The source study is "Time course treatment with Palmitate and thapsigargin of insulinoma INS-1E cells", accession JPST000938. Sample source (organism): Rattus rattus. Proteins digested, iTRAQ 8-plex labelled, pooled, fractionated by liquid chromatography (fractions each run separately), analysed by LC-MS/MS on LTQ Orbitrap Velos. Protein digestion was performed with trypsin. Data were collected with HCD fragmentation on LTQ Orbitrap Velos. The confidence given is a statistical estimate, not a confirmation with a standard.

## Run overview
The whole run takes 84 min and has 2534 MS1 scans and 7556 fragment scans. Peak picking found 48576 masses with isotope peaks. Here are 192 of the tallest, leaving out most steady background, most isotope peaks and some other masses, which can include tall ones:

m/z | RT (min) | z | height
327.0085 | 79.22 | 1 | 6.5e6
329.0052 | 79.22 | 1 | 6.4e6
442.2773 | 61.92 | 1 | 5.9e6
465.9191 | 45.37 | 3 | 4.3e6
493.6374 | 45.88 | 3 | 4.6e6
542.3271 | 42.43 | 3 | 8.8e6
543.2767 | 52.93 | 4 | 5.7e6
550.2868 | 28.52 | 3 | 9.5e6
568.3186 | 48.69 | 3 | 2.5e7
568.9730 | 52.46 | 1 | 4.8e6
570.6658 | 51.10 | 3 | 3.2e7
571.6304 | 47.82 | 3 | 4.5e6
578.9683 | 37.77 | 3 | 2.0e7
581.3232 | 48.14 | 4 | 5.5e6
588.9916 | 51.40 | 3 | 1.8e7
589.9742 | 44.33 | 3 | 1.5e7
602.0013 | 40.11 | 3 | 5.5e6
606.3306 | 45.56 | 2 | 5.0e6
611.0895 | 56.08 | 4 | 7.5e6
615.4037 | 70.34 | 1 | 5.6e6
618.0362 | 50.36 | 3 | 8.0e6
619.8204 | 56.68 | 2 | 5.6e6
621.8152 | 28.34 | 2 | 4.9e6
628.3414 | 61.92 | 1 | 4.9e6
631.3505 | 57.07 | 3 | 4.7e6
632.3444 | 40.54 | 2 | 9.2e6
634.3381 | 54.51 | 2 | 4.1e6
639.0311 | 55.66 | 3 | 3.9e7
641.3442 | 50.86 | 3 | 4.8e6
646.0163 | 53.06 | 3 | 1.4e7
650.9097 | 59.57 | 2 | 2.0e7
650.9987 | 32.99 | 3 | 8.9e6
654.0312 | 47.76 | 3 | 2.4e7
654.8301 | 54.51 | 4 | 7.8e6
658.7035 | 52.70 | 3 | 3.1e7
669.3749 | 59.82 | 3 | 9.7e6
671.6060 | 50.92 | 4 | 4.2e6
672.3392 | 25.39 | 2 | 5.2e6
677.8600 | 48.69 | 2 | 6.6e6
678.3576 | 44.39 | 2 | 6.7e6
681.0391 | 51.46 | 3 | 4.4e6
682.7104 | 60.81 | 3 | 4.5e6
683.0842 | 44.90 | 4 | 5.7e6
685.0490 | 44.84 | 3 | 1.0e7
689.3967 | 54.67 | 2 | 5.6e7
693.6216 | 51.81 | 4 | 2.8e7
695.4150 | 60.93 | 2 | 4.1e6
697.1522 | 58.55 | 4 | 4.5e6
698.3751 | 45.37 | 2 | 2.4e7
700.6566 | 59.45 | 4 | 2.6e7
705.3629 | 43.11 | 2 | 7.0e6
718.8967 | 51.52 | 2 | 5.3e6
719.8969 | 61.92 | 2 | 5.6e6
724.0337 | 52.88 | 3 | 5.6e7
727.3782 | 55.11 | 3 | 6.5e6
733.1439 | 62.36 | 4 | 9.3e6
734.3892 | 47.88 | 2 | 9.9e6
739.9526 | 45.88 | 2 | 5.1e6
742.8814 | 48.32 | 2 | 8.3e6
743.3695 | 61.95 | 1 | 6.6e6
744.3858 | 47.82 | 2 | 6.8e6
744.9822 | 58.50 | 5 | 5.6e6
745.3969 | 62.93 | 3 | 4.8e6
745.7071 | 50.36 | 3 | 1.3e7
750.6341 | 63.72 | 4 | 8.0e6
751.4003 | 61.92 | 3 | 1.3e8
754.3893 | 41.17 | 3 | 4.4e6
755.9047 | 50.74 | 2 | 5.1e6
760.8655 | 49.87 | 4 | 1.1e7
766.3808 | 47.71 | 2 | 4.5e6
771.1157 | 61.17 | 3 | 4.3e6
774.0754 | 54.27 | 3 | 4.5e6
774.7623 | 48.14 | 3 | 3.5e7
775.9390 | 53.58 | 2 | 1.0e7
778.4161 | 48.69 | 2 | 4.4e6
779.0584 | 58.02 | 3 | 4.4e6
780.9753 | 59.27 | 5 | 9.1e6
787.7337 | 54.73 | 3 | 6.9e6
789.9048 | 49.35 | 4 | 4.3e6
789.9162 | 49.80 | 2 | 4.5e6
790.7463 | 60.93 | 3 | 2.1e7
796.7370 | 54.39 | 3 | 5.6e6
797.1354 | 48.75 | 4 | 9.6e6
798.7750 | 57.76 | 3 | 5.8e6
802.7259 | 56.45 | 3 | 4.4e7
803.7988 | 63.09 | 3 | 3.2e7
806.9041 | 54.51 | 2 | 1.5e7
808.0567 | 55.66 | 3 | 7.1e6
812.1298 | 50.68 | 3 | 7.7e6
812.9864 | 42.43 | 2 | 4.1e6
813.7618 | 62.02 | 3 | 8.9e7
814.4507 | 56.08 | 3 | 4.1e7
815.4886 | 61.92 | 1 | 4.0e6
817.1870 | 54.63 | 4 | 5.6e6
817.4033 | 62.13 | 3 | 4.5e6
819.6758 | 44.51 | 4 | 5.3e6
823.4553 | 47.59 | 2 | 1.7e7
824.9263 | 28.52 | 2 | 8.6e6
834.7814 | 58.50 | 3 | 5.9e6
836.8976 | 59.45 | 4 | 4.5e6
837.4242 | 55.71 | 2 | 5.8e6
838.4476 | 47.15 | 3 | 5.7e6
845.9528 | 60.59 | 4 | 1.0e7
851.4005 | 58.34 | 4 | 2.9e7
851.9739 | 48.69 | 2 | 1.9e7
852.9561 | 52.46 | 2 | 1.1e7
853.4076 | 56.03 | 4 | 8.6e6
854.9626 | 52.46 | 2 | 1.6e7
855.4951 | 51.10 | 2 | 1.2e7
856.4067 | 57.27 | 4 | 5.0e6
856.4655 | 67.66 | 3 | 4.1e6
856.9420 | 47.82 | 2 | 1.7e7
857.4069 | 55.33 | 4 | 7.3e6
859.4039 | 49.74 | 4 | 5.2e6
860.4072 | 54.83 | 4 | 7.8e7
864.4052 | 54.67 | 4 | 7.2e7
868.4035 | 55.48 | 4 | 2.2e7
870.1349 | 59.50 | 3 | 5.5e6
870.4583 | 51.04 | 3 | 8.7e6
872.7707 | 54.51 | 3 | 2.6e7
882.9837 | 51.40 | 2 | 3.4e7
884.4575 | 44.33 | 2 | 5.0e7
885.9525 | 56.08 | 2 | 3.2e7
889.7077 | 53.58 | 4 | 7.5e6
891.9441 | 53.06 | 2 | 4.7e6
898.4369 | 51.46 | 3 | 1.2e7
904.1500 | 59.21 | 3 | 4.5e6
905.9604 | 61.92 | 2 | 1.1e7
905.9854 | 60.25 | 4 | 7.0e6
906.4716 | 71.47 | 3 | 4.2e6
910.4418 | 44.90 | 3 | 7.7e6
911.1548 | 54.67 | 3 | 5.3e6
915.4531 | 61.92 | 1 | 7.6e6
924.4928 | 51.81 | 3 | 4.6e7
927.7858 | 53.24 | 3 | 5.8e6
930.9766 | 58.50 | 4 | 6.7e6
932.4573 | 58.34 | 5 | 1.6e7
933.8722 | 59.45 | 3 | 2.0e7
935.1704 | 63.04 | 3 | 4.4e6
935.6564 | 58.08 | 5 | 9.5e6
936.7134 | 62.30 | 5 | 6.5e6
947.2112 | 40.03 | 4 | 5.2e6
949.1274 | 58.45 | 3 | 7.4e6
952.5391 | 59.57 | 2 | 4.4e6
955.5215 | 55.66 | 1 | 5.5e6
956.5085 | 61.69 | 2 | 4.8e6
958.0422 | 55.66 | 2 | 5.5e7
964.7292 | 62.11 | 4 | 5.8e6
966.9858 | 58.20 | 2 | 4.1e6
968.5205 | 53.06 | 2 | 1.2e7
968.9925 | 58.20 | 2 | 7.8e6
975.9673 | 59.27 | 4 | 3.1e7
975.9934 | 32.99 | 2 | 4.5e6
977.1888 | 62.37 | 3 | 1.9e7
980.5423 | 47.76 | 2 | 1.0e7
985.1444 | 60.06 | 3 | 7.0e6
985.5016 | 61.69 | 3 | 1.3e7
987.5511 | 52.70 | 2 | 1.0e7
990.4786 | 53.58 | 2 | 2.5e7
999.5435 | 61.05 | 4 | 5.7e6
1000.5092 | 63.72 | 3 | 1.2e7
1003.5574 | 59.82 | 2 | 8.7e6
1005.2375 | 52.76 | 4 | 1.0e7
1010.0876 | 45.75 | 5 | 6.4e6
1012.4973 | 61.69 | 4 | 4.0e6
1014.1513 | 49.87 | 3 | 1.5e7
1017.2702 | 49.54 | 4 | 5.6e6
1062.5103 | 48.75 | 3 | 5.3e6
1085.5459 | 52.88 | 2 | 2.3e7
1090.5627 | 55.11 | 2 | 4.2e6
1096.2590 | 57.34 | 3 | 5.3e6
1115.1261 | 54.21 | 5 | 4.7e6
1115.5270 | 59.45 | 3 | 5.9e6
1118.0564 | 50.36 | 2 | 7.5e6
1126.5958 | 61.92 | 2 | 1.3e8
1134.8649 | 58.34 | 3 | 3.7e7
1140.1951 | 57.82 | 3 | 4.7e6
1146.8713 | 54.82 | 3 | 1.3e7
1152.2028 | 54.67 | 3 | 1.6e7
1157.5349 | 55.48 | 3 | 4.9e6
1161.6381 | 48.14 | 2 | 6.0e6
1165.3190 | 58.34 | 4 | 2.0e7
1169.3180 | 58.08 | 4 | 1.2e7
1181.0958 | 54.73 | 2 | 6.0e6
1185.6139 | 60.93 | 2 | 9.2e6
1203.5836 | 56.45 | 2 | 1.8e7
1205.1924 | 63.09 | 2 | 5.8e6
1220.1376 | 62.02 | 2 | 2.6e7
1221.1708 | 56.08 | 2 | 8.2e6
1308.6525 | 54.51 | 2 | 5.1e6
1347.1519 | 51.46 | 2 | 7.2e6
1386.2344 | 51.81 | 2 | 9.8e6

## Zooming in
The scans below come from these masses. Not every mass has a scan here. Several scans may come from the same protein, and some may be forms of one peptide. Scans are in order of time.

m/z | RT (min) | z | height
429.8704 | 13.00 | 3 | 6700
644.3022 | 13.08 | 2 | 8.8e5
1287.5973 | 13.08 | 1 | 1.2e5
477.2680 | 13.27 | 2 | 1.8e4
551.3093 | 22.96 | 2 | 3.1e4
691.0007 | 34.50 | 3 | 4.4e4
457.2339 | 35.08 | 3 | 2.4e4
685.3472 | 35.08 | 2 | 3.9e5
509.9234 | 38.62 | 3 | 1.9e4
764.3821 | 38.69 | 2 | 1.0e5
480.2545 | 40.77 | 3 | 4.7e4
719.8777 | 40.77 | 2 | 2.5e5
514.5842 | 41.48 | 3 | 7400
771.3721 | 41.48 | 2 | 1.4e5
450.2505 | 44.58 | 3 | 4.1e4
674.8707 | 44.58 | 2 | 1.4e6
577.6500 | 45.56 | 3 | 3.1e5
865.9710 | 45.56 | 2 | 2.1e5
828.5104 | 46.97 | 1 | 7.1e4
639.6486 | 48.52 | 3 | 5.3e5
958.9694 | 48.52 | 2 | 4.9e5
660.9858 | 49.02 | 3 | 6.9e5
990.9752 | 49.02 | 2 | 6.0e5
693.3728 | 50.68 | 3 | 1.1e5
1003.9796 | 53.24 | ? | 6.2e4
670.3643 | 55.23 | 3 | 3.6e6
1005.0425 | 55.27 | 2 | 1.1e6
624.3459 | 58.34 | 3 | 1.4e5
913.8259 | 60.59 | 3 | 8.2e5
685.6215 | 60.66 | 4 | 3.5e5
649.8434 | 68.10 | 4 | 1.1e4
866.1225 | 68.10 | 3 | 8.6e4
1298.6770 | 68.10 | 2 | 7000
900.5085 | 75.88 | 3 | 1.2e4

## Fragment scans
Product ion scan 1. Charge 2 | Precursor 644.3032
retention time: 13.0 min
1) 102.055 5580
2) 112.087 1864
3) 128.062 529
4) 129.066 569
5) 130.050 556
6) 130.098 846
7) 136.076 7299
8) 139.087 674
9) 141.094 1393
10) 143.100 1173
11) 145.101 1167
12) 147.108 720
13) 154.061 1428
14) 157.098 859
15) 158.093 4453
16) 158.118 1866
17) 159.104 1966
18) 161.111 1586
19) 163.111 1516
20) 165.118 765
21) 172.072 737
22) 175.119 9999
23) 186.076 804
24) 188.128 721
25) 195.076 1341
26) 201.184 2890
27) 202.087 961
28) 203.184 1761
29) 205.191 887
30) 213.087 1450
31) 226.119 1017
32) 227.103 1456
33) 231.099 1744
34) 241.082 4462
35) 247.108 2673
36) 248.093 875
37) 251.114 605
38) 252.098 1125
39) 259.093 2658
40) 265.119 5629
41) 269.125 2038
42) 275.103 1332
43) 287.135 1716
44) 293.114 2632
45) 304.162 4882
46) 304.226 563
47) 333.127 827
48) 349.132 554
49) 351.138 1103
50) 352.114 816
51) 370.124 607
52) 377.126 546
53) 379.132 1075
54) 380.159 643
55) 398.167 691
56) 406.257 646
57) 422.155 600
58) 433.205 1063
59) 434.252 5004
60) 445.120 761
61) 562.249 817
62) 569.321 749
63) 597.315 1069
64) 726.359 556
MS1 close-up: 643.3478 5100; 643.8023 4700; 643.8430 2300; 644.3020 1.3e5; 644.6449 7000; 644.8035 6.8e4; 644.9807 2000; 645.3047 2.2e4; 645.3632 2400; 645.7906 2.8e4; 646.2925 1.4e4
Best hit: (+304.21)-EYEEEER 0.99
Identified fragments: y1 = 175.119, y2 = 304.162, y3 = 433.205, y4 = 562.249, b1 = 434.252, b2 = 597.315, b3 = 726.359, y1-NH3 = 158.093, y2-NH3 = 287.135, a1 = 406.257, a2 = 569.321, YEE internal = 422.155, immonium E = 102.055, immonium R-NH3 = 112.087, immonium Y = 136.076

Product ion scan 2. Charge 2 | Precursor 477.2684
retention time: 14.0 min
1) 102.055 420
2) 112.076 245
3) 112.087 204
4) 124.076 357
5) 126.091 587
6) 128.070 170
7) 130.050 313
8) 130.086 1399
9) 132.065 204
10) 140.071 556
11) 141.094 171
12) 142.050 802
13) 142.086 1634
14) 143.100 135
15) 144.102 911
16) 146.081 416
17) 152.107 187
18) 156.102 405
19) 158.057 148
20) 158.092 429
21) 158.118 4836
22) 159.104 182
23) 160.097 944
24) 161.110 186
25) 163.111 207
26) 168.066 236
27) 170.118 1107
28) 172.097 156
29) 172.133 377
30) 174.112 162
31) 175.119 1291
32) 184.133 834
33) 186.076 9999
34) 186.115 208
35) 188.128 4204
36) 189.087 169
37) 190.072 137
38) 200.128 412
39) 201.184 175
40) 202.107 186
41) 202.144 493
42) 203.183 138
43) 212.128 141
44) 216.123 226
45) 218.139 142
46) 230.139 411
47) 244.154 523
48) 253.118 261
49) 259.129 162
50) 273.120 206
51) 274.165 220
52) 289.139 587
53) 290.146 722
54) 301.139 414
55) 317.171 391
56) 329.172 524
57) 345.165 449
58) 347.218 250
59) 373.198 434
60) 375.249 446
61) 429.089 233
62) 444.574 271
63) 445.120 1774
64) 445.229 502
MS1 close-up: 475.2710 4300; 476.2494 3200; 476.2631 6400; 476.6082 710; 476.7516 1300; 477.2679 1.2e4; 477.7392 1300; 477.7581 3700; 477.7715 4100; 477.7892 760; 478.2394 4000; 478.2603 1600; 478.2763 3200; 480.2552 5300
Best hit: unknown

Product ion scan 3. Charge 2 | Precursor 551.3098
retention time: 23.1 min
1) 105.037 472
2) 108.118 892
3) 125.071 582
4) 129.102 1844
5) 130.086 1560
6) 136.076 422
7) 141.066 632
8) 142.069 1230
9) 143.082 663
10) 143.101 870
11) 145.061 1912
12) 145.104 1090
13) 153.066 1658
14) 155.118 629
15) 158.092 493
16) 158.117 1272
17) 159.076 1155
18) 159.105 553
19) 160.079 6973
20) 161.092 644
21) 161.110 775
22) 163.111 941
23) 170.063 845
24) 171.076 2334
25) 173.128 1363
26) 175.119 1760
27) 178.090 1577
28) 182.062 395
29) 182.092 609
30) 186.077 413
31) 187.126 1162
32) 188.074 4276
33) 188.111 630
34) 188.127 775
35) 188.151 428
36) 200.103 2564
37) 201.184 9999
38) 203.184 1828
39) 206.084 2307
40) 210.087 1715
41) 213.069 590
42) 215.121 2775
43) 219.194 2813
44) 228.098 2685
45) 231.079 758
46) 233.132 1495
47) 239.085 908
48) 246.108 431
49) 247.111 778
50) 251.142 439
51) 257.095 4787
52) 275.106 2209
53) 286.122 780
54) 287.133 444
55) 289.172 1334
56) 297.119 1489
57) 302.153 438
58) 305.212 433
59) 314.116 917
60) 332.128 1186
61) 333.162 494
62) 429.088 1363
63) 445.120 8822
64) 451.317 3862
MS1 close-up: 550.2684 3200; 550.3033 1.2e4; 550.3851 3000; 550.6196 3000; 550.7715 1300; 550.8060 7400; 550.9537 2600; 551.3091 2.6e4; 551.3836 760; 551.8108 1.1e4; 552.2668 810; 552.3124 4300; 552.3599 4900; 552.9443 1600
Best hit: (+42.01)-ASTVYSK(+304.21) 0.40 / another sequence or form 0.60
Identified fragments: y1 = 451.317, immonium Y = 136.076, tag ion = 305.212

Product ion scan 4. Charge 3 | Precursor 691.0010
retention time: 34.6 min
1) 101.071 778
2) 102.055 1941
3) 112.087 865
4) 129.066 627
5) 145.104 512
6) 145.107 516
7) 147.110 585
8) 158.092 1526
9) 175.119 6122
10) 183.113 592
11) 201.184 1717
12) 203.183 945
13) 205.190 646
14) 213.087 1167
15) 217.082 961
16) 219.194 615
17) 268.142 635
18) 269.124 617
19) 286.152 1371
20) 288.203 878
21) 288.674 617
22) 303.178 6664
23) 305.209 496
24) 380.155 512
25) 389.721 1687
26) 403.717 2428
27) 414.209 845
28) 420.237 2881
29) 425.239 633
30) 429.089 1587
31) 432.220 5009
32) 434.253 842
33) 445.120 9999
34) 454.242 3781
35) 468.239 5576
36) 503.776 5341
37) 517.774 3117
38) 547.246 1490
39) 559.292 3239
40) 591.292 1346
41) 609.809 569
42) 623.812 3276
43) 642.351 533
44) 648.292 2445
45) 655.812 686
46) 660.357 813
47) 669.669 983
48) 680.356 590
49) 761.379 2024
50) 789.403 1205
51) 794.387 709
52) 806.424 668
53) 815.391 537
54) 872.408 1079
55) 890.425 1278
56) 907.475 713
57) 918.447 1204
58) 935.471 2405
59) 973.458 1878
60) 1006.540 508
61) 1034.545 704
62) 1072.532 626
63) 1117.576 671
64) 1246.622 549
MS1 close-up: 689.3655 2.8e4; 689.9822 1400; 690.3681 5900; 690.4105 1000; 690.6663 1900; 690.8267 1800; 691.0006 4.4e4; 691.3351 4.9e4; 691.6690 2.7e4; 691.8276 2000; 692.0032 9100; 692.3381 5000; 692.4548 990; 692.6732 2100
Best hit: (+304.21)-DRTEEVM(+15.99)ELTDEQR 0.99
Identified fragments: y1 = 175.119, y2 = 303.178, y3 = 432.220, y4 = 547.246, y5 = 648.292, y6 = 761.379, y7 = 890.425, b1 = 420.237, b2 2+ = 288.674, b4 = 806.424, b4 2+ = 403.717, b5 = 935.471, b5 2+ = 468.239, b6 = 1034.545, b6 2+ = 517.774, b7 2+ = 591.292, b8 2+ = 655.812, y1-NH3 = 158.092, y2-NH3 = 286.152, y3-H2O = 414.209, y7-H2O = 872.408, y8-CH4SO = 973.458, y9-CH4SO = 1072.532, b3-NH3 = 660.357, b4-NH3 = 789.403, b5-NH3 = 918.447, b7-CH4SO = 1117.576, b8-CH4SO = 1246.622, a5 = 907.475, a6 = 1006.540, precursor-CH4SO 3+ = 669.669, TD internal = 217.082, immonium Q = 101.071, immonium E = 102.055, immonium R-NH3 = 112.087, tag ion = 305.209

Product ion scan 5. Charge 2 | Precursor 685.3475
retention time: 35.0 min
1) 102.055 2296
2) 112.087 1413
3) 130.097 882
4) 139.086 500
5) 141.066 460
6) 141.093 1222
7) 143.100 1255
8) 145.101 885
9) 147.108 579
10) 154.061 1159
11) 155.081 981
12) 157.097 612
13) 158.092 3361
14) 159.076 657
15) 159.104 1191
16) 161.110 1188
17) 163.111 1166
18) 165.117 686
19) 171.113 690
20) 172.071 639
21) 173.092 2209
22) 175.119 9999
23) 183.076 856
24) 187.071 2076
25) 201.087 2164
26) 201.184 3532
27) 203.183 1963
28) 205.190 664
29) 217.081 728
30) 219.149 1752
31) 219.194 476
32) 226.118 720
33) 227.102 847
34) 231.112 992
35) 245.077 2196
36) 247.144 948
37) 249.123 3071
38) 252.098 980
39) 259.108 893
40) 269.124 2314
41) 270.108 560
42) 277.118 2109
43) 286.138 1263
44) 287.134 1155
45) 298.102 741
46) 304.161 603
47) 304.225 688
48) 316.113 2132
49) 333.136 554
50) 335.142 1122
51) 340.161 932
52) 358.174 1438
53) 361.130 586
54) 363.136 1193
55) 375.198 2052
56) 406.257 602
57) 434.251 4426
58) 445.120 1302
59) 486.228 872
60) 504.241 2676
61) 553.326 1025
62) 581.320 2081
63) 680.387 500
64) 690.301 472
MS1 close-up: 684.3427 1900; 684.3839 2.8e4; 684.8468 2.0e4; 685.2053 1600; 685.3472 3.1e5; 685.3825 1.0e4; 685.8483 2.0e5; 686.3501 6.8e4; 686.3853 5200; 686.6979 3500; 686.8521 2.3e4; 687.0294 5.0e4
Best hit: (+304.21)-EFVADEAER 0.99
Identified fragments: y1 = 175.119, y2 = 304.161, y3 = 375.198, y4 = 504.241, y6 = 690.301, b1 = 434.251, b2 = 581.320, b3 = 680.387, y1-NH3 = 158.092, y2-NH3 = 287.134, y3-NH3 = 358.174, y4-H2O = 486.228, a1 = 406.257, a2 = 553.326, VAD internal = 286.138, ADE-H2O internal = 298.102, ADE internal = 316.113, immonium E = 102.055, immonium R-NH3 = 112.087

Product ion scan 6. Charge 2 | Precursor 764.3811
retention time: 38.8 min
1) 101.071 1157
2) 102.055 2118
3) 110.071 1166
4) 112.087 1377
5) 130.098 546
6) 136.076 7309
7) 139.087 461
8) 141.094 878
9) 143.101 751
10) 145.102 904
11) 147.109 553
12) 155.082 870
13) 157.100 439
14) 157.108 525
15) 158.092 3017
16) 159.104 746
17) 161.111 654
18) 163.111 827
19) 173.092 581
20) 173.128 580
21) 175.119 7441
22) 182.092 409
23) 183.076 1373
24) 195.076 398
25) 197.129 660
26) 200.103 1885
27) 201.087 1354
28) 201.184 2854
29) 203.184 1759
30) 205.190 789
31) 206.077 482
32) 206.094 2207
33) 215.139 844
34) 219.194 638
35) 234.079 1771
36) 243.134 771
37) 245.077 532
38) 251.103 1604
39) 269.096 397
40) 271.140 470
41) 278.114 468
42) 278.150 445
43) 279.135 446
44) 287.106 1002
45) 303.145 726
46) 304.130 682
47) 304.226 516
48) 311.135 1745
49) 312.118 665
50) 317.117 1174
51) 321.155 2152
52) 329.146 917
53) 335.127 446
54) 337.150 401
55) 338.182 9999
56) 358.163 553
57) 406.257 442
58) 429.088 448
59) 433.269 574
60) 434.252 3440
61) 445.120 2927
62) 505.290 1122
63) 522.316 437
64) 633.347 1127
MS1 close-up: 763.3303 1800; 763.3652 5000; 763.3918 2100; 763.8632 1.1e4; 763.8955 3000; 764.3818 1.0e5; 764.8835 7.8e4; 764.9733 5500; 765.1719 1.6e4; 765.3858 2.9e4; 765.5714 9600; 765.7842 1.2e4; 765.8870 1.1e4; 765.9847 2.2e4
Best hit: (+304.21)-EAQAELEDYR 0.99
Identified fragments: y1 = 175.119, y2 = 338.182, b1 = 434.252, b2 = 505.290, b3 = 633.347, y1-H2O = 157.108, y1-NH3 = 158.092, y2-NH3 = 321.155, a1 = 406.257, AE-CO internal = 173.092, AE-H2O internal = 183.076, AQ internal = 200.103, AE internal = 201.087, EL-CO internal = 215.139, EL internal = 243.134, ED internal = 245.077, AQA internal = 271.140, QAE-H2O internal = 311.135, QAE internal = 329.146, LED internal = 358.163, immonium Q = 101.071, immonium E = 102.055, immonium R-NH3 = 112.087, immonium Y = 136.076

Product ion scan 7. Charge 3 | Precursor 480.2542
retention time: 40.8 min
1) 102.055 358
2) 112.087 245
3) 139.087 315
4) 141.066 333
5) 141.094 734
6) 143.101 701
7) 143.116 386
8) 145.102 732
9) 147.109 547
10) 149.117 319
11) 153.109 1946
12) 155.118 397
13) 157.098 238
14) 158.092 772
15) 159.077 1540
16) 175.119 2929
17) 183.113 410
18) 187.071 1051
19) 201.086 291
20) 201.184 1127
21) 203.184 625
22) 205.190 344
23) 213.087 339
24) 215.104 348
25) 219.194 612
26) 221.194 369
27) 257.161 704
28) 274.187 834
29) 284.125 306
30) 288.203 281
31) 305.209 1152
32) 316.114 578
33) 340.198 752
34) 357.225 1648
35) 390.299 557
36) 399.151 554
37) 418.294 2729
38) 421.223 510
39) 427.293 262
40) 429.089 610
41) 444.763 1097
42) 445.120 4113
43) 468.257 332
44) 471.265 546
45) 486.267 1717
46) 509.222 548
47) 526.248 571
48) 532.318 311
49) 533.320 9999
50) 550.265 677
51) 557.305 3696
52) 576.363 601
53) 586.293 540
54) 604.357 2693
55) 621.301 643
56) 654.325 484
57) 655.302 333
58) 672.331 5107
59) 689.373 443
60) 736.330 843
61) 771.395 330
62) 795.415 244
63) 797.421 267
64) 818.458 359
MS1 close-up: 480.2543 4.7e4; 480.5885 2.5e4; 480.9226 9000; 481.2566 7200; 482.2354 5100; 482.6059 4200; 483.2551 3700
Best hit: (+304.21)-IDAVDAEM(+15.99)VR 0.99
Identified fragments: y1 = 175.119, y2 = 274.187, y3 = 421.223, y4 = 550.265, y5 = 621.301, y6 = 736.330, b1 = 418.294, b2 = 533.320, b3 = 604.357, b5 = 818.458, y1-NH3 = 158.092, y2-NH3 = 257.161, y3-CH4SO = 357.225, y4-CH4SO = 486.267, y5-CH4SO = 557.305, y6-CH4SO = 672.331, y7-CH4SO = 771.395, a1 = 390.299, a3 = 576.363, DAE internal = 316.114, immonium E = 102.055, immonium R-NH3 = 112.087, tag ion = 305.209

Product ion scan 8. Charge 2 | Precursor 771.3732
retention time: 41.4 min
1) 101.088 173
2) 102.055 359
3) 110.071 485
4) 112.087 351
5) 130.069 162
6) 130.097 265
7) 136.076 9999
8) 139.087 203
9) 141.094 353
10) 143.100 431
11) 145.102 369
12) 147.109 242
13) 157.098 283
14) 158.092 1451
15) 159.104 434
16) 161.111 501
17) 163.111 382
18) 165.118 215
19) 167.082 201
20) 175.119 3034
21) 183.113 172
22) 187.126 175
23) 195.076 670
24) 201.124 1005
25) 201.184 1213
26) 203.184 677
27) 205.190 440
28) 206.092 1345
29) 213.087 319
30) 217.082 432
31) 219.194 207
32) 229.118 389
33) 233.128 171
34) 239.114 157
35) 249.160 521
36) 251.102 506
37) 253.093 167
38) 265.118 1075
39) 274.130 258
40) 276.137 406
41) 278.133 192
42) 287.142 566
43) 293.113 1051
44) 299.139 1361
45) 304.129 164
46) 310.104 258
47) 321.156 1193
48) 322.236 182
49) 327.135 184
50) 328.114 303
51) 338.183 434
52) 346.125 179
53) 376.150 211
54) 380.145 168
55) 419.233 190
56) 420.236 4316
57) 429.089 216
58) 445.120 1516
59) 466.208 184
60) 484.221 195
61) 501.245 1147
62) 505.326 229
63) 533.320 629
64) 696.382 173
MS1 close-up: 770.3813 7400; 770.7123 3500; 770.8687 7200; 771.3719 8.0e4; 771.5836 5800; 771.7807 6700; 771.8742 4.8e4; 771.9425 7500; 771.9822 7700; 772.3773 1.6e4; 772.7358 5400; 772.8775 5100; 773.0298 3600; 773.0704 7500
Best hit: (+304.21)-DIYETDYYR 0.99
Identified fragments: y1 = 175.119, y2 = 338.183, y3 = 501.245, b1 = 420.236, b2 = 533.320, b3 = 696.382, y1-NH3 = 158.092, y2-NH3 = 321.156, y3-NH3 = 484.221, a2 = 505.326, TD internal = 217.082, YE-CO internal = 265.118, YE internal = 293.113, YY-CO internal = 299.139, YY internal = 327.135, ETD-H2O internal = 328.114, ETD internal = 346.125, TDY internal = 380.145, immonium E = 102.055, immonium R-NH3 = 112.087, immonium Y = 136.076

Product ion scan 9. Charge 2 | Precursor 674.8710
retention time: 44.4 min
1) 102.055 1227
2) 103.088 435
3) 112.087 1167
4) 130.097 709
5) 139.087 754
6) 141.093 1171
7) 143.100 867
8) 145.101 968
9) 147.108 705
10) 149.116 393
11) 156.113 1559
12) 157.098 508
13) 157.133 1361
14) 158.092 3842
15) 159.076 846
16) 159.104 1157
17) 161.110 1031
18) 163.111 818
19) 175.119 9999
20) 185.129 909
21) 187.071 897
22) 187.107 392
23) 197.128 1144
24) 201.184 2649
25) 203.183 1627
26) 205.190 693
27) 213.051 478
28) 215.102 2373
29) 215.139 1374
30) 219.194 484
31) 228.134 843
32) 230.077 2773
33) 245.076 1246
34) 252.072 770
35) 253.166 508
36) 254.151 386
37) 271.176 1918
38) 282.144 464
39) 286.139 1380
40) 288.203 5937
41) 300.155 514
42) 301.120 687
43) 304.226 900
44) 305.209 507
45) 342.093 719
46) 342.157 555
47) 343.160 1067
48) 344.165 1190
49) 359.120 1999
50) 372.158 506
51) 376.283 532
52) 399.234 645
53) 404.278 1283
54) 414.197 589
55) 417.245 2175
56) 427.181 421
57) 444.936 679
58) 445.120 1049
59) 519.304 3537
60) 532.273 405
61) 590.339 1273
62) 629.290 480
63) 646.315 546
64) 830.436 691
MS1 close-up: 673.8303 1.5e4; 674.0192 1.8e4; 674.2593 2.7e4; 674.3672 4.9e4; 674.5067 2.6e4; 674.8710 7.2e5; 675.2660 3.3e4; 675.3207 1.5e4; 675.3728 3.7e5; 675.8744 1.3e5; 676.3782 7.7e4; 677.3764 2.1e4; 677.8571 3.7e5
Best hit: (+304.21)-VDALNDEIR 0.99
Identified fragments: y1 = 175.119, y2 = 288.203, y3 = 417.245, y4 = 532.273, y5 = 646.315, y7 = 830.436, b1 = 404.278, b2 = 519.304, b3 = 590.339, y1-NH3 = 158.092, y2-NH3 = 271.176, y3-H2O = 399.234, y5-NH3 = 629.290, a1 = 376.283, AL-CO internal = 157.133, DA-CO internal = 159.076, AL internal = 185.129, DA internal = 187.071, LN internal = 228.134, ND internal = 230.077, DE internal = 245.076, DAL internal = 300.155, LND internal = 343.160, NDE internal = 359.120, DALN internal = 414.197, immonium E = 102.055, immonium R-NH3 = 112.087, tag ion = 305.209

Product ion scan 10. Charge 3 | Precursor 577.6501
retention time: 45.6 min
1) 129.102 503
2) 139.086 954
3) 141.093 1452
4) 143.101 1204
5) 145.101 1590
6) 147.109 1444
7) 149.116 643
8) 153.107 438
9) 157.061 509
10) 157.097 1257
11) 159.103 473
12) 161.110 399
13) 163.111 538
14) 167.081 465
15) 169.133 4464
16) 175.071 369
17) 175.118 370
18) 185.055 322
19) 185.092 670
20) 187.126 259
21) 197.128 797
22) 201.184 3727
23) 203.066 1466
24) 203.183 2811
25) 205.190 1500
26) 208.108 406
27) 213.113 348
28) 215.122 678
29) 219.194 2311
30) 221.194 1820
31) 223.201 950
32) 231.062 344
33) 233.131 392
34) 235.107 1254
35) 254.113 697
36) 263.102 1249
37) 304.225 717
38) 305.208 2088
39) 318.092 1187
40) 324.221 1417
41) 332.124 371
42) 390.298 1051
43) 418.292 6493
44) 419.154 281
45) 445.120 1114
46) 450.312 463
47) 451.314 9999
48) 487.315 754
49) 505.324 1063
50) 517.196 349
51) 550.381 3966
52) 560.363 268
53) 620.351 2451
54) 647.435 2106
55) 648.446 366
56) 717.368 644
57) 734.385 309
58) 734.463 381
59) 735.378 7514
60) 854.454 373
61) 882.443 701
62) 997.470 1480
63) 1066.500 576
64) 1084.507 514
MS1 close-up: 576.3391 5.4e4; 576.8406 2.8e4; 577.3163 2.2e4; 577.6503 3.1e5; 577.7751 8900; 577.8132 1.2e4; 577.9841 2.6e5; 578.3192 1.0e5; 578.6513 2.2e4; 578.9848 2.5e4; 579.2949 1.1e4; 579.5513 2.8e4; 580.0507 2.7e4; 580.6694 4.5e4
Best hit: (+304.21)-LSDDFDSPVK(+304.21) 0.99
Identified fragments: y1 = 451.314, y2 = 550.381, y3 = 647.435, y3 2+ = 324.221, y4 = 734.463, b1 = 418.292, b2 = 505.324, b3 = 620.351, b4 = 735.378, b5 = 882.443, b6 = 997.470, b7 = 1084.507, b2-H2O = 487.315, b4-H2O = 717.368, b7-H2O = 1066.500, a1 = 390.298, a5 = 854.454, SP-CO internal = 157.097, SP-H2O internal = 167.081, PV-CO internal = 169.133, SD-CO internal = 175.071, SD-H2O internal = 185.055, SP internal = 185.092, PV internal = 197.128, SD internal = 203.066, DD internal = 231.062, DF-CO internal = 235.107, DF internal = 263.102, SDD internal = 318.092, tag ion = 305.208, y3 M+1 = 648.446

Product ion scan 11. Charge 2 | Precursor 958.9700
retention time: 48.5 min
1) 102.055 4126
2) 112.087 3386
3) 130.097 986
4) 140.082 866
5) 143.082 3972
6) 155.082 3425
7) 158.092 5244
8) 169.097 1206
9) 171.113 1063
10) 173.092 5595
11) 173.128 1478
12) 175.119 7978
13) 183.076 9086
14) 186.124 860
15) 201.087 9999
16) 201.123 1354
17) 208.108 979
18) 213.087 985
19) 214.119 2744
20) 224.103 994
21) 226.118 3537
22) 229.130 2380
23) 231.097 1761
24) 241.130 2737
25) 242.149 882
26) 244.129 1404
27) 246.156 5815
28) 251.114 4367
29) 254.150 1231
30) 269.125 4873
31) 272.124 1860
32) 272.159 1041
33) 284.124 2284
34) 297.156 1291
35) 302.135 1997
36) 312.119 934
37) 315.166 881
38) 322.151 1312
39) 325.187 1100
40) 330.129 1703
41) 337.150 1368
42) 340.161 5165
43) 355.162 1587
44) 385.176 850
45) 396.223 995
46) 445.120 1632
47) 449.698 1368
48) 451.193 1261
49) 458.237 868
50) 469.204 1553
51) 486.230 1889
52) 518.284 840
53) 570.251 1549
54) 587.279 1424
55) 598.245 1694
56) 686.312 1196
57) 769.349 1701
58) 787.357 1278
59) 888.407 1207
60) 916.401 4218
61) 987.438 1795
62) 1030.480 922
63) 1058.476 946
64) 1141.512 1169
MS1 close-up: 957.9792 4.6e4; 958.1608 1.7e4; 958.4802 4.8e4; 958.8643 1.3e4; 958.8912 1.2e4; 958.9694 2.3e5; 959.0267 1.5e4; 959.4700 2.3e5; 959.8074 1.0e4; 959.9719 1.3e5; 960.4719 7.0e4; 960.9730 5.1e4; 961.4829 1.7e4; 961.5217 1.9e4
Best hit: (+42.01)-SAEREATEAATVAAAAEAR 0.99
Identified fragments: y1 = 175.119, y2 = 246.156, b2 = 201.087, b3 = 330.129, b4 = 486.230, b6 = 686.312, b7 = 787.357, b8 = 916.401, b9 = 987.438, b10 = 1058.476, y1-NH3 = 158.092, y2-NH3 = 229.130, b2-H2O = 183.076, b3-H2O = 312.119, b4-NH3 = 469.204, b5-NH3 = 598.245, b7-H2O = 769.349, b11-H2O = 1141.512, a1 = 102.055, a2 = 173.092, a3 = 302.135, a4 = 458.237, a8 = 888.407, a10 = 1030.480, AA internal = 143.082, VA internal = 171.113, TV-CO internal = 173.128, TV internal = 201.123, TE-H2O internal = 213.087, AAA internal = 214.119, AAT-H2O internal = 226.118, TE internal = 231.097, VAA internal = 242.149, AAT internal = 244.129, ATV-H2O internal = 254.150, EAA internal = 272.124, ATV internal = 272.159, immonium R-NH3 = 112.087

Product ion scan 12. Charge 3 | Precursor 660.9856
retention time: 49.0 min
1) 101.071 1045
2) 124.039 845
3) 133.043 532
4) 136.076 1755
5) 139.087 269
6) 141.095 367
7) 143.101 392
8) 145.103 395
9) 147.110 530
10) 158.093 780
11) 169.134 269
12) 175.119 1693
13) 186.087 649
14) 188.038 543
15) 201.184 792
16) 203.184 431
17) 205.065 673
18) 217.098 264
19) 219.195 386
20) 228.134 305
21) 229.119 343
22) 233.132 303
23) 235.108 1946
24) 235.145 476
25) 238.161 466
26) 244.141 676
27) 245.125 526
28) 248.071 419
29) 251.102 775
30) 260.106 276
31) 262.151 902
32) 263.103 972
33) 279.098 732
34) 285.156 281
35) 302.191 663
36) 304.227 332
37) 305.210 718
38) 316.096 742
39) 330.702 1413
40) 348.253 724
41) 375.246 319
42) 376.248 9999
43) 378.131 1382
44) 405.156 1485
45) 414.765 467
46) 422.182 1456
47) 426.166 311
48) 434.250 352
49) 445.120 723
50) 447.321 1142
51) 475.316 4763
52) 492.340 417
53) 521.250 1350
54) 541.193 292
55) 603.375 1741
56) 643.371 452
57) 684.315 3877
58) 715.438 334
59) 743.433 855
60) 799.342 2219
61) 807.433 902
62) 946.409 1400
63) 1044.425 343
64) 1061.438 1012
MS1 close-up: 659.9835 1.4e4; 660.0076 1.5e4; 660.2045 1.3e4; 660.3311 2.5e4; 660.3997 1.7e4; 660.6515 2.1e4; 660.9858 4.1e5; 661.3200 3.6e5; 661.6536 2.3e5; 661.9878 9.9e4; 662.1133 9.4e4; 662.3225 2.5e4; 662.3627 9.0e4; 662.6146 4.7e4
Best hit: (+304.21)-AVQGM(+15.99)LDFDYVC(+57.02)SR 0.99
Identified fragments: y1 = 175.119, y2 = 262.151, y3 = 422.182, y4 = 521.250, y5 = 684.315, y6 = 799.342, y7 = 946.409, y8 = 1061.438, b1 = 376.248, b2 = 475.316, b3 = 603.375, b5 = 807.433, y1-NH3 = 158.093, y2-H2O = 244.141, y2-NH3 = 245.125, y3-NH3 = 405.156, b4-NH3 = 643.371, b5-CH4SO = 743.433, a1 = 348.253, a2 = 447.321, QG internal = 186.087, GM(+15.99) internal = 205.065, VQ internal = 228.134, LD internal = 229.119, DF-CO internal = 235.108, C(+57.02)S internal = 248.071, DY-CO internal = 251.102, VC(+57.02) internal = 260.106, DF internal = 263.103, DY internal = 279.098, VQG internal = 285.156, DFD internal = 378.131, FDY internal = 426.166, DFDY internal = 541.193, immonium Q = 101.071, immonium C(cam) = 133.043, immonium Y = 136.076, tag ion = 305.210

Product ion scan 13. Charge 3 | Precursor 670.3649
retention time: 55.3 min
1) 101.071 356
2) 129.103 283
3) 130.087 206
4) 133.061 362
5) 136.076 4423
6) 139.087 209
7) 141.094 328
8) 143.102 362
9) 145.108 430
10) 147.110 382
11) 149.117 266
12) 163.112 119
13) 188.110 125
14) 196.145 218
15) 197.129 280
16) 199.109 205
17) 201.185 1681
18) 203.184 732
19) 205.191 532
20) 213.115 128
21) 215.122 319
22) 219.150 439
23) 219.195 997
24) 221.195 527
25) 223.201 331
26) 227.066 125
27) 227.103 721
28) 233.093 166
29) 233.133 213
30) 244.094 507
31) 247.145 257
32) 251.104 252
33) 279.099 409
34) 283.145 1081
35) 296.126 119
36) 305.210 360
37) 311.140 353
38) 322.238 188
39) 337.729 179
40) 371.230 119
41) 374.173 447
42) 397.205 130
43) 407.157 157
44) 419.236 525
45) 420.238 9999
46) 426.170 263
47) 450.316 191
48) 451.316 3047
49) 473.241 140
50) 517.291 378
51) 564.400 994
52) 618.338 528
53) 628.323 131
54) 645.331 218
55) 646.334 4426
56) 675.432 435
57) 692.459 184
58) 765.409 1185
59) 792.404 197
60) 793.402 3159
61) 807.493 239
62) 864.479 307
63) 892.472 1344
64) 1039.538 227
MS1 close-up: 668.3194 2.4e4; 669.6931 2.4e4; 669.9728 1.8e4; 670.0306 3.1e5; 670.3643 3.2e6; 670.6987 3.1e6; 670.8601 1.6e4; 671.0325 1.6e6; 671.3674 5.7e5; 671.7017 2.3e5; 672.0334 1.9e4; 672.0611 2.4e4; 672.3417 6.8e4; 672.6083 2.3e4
Best hit: (+304.21)-DPEFVFYDQLK(+304.21) 0.99
Identified fragments: y1 = 451.316, y2 = 564.400, y3 = 692.459, y4 = 807.493, b1 = 420.238, b2 = 517.291, b3 = 646.334, b4 = 793.402, b5 = 892.472, b6 = 1039.538, y3-NH3 = 675.432, b3-H2O = 628.323, a3 = 618.338, a4 = 765.409, a5 = 864.479, PE-CO internal = 199.109, FV-CO internal = 219.150, PE internal = 227.103, DQ internal = 244.094, FV internal = 247.145, YD-CO internal = 251.104, YD internal = 279.099, FY-CO internal = 283.145, FY internal = 311.140, PEF internal = 374.173, YDQ internal = 407.157, FYD internal = 426.170, PEFV internal = 473.241, immonium Q = 101.071, immonium Y = 136.076, tag ion = 305.210

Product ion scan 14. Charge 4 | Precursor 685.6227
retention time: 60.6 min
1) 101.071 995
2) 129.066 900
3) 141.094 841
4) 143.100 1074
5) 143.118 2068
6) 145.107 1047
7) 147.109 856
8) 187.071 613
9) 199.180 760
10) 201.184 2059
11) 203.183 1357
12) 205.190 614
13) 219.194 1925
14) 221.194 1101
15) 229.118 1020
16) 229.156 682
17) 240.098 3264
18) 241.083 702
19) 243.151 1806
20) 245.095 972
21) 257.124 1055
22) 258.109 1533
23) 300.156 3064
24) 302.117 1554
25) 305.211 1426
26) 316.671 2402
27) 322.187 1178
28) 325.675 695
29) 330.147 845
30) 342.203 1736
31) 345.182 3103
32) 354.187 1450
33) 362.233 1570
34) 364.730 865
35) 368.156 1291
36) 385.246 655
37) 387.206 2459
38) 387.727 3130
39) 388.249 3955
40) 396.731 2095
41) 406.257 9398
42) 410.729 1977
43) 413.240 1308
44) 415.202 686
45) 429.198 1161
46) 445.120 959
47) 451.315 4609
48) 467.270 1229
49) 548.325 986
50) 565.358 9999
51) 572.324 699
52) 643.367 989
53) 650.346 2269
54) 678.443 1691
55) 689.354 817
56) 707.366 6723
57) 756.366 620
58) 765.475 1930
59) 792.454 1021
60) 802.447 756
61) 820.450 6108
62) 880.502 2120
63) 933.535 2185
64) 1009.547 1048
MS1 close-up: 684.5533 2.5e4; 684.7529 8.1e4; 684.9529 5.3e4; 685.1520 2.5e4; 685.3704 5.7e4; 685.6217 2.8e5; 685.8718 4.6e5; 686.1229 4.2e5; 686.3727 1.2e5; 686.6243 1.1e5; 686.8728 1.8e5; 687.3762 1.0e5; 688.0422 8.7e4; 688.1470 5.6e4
Best hit: (+304.21)-TPM(+15.99)GIILDALEQQEDSINK(+304.21) 0.99
Identified fragments: y1 = 451.315, y2 = 565.358, y3 = 678.443, y4 = 765.475, y5 = 880.502, y6 = 1009.547, b1 = 406.257, b3 = 650.346, b4 = 707.366, b5 = 820.450, b6 = 933.535, b4-CH4SO = 643.367, b4-H2O = 689.354, b5-H2O = 802.447, a5 = 792.454, DA internal = 187.071, LD internal = 229.118, EQ-H2O internal = 240.098, PM(+15.99) internal = 245.095, QQ internal = 257.124, EQ internal = 258.109, LDA internal = 300.156, PM(+15.99)G internal = 302.117, ILD internal = 342.203, ILDA internal = 413.240, PM(+15.99)GI internal = 415.202, DALE internal = 429.198, immonium Q = 101.071, tag ion = 305.211

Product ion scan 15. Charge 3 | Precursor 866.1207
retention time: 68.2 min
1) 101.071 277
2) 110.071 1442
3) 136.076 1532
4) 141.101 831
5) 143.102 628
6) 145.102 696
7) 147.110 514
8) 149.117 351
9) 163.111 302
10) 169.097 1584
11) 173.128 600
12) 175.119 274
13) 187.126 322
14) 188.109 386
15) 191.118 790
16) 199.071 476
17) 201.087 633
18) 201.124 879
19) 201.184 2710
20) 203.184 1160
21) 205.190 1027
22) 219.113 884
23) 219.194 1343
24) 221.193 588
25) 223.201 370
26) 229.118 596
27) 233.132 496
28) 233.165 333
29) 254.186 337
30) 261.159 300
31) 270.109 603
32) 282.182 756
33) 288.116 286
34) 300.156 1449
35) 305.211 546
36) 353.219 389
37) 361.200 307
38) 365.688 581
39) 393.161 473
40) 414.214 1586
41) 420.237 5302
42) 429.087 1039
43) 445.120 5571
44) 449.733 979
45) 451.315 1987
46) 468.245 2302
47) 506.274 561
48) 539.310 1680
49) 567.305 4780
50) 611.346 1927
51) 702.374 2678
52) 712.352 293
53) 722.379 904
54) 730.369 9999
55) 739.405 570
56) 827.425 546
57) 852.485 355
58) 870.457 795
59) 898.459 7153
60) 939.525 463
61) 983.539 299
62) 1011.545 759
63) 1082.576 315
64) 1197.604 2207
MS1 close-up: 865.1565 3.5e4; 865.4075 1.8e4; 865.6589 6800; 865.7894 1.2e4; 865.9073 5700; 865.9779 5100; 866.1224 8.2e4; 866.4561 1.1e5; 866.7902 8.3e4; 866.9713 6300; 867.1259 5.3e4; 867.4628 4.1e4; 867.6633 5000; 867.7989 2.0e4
Best hit: (+304.21)-DFYPAIADLFAESLQC(+57.02)K(+304.21) 0.99
Identified fragments: y1 = 451.315, y2 = 611.346, y3 = 739.405, y4 = 852.485, y5 = 939.525, b1 = 420.237, b2 = 567.305, b3 = 730.369, b4 = 827.425, b5 = 898.459, b6 = 1011.545, b7 = 1082.576, b8 = 1197.604, y3-NH3 = 722.379, b3-H2O = 712.352, a2 = 539.310, a3 = 702.374, a5 = 870.457, a6 = 983.539, PA-CO internal = 141.101, PA internal = 169.097, SL-CO internal = 173.128, FA-CO internal = 191.118, AE internal = 201.087, SL internal = 201.124, FA internal = 219.113, DL internal = 229.118, LF-CO internal = 233.165, LF internal = 261.159, AES-H2O internal = 270.109, PAI internal = 282.182, AES internal = 288.116, IAD internal = 300.156, PAIA internal = 353.219, PAIAD internal = 468.245, immonium Q = 101.071, immonium Y = 136.076, tag ion = 305.211

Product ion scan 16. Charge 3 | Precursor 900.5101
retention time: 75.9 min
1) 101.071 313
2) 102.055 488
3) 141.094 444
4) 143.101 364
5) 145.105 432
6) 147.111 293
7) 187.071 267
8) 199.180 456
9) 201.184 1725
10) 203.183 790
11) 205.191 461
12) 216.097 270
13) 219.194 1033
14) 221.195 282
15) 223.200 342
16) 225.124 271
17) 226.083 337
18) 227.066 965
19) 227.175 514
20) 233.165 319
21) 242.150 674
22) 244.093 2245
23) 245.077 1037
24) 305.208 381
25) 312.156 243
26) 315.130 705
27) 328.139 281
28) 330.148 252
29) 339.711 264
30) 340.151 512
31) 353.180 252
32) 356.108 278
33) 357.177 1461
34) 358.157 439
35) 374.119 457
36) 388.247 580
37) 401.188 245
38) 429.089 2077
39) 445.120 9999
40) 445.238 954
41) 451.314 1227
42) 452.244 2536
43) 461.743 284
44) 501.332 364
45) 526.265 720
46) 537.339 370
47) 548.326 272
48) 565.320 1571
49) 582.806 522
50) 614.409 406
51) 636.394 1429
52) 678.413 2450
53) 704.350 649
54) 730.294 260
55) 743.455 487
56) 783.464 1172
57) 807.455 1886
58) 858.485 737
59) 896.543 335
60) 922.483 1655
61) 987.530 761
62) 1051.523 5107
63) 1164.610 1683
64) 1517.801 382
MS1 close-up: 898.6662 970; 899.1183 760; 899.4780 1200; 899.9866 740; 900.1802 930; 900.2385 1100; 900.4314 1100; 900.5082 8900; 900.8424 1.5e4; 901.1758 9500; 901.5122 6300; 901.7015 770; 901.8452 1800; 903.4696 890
Best hit: (+304.21)-M(+15.99)LLEDELQDAVLLLFANK(+304.21) 0.99
Identified fragments: y1 = 451.314, y3 = 636.394, y4 = 783.464, y5 = 896.543, b1 = 452.244, b2 = 565.320, b3 = 678.413, b4 = 807.455, b5 = 922.483, b6 = 1051.523, b7 = 1164.610, y2-NH3 = 548.326, b2-CH4SO = 501.332, b3-CH4SO = 614.409, b4-CH4SO = 743.455, b5-CH4SO = 858.485, b6-CH4SO = 987.530, a2 = 537.339, QDA internal = 315.130, LED-H2O internal = 340.151, EDE-H2O internal = 356.108, LQD internal = 357.177, LED internal = 358.157, EDE internal = 374.119, immonium Q = 101.071, immonium E = 102.055, tag ion = 305.208

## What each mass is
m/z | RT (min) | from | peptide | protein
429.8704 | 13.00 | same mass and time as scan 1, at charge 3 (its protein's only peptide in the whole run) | (+304.21)-EYEEEER | Cdc37 (rests on one peptide)
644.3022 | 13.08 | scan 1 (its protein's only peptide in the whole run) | (+304.21)-EYEEEER | Cdc37 (rests on one peptide)
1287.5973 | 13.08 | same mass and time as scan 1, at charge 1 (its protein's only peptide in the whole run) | (+304.21)-EYEEEER | Cdc37 (rests on one peptide)
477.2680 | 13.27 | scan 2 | no label | -
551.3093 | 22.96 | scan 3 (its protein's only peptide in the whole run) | (+42.01)-ASTVYSK(+304.21) (only a guess) | CD44 (O35249), if the peptide is right (rests on one peptide)
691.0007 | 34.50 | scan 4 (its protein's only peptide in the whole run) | (+304.21)-DRTEEVM(+15.99)ELTDEQR | Usp47 (rests on one peptide)
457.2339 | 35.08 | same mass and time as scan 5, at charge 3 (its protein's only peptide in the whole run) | (+304.21)-EFVADEAER | Rps6ka5 (rests on one peptide)
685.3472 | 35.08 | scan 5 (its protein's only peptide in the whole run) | (+304.21)-EFVADEAER | Rps6ka5 (rests on one peptide)
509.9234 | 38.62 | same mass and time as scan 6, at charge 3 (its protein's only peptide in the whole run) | (+304.21)-EAQAELEDYR | Rai14 (rests on one peptide)
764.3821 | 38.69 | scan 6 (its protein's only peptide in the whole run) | (+304.21)-EAQAELEDYR | Rai14 (rests on one peptide)
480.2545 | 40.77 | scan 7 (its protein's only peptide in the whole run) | (+304.21)-IDAVDAEM(+15.99)VR | Pmpcb (rests on one peptide)
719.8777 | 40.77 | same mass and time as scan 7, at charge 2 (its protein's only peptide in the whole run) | (+304.21)-IDAVDAEM(+15.99)VR | Pmpcb (rests on one peptide)
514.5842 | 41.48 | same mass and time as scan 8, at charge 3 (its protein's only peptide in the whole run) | (+304.21)-DIYETDYYR | Igf1r (or a close relative) (rests on one peptide)
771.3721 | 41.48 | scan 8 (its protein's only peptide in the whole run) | (+304.21)-DIYETDYYR | Igf1r (or a close relative) (rests on one peptide)
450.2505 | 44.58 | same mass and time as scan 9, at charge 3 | (+304.21)-VDALNDEIR | Smc3
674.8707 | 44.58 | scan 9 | (+304.21)-VDALNDEIR | Smc3
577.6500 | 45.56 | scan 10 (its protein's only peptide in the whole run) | (+304.21)-LSDDFDSPVK(+304.21) | Rsf1 (rests on one peptide)
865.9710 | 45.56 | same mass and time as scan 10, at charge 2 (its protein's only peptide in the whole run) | (+304.21)-LSDDFDSPVK(+304.21) | Rsf1 (rests on one peptide)
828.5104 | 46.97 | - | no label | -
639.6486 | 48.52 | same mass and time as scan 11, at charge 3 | (+42.01)-SAEREATEAATVAAAAEAR | Vat1
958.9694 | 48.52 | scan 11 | (+42.01)-SAEREATEAATVAAAAEAR | Vat1
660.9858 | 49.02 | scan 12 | (+304.21)-AVQGM(+15.99)LDFDYVC(+57.02)SR | Acly
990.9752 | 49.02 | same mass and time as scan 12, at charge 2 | (+304.21)-AVQGM(+15.99)LDFDYVC(+57.02)SR | Acly
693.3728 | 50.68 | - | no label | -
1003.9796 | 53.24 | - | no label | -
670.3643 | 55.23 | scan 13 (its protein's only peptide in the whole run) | (+304.21)-DPEFVFYDQLK(+304.21) | Ncln (rests on one peptide)
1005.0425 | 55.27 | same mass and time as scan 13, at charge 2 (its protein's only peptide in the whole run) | (+304.21)-DPEFVFYDQLK(+304.21) | Ncln (rests on one peptide)
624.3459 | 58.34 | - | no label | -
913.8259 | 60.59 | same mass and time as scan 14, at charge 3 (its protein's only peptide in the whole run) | (+304.21)-TPM(+15.99)GIILDALEQQEDSINK(+304.21) | Arl6ip5 (rests on one peptide)
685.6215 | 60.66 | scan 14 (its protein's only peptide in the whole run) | (+304.21)-TPM(+15.99)GIILDALEQQEDSINK(+304.21) | Arl6ip5 (rests on one peptide)
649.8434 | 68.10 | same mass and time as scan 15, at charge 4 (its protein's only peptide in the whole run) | (+304.21)-DFYPAIADLFAESLQC(+57.02)K(+304.21) | P3h4 (rests on one peptide)
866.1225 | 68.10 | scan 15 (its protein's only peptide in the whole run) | (+304.21)-DFYPAIADLFAESLQC(+57.02)K(+304.21) | P3h4 (rests on one peptide)
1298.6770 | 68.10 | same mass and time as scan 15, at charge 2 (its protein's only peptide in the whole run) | (+304.21)-DFYPAIADLFAESLQC(+57.02)K(+304.21) | P3h4 (rests on one peptide)
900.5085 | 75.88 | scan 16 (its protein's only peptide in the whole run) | (+304.21)-M(+15.99)LLEDELQDAVLLLFANK(+304.21) | Arf4 (rests on one peptide)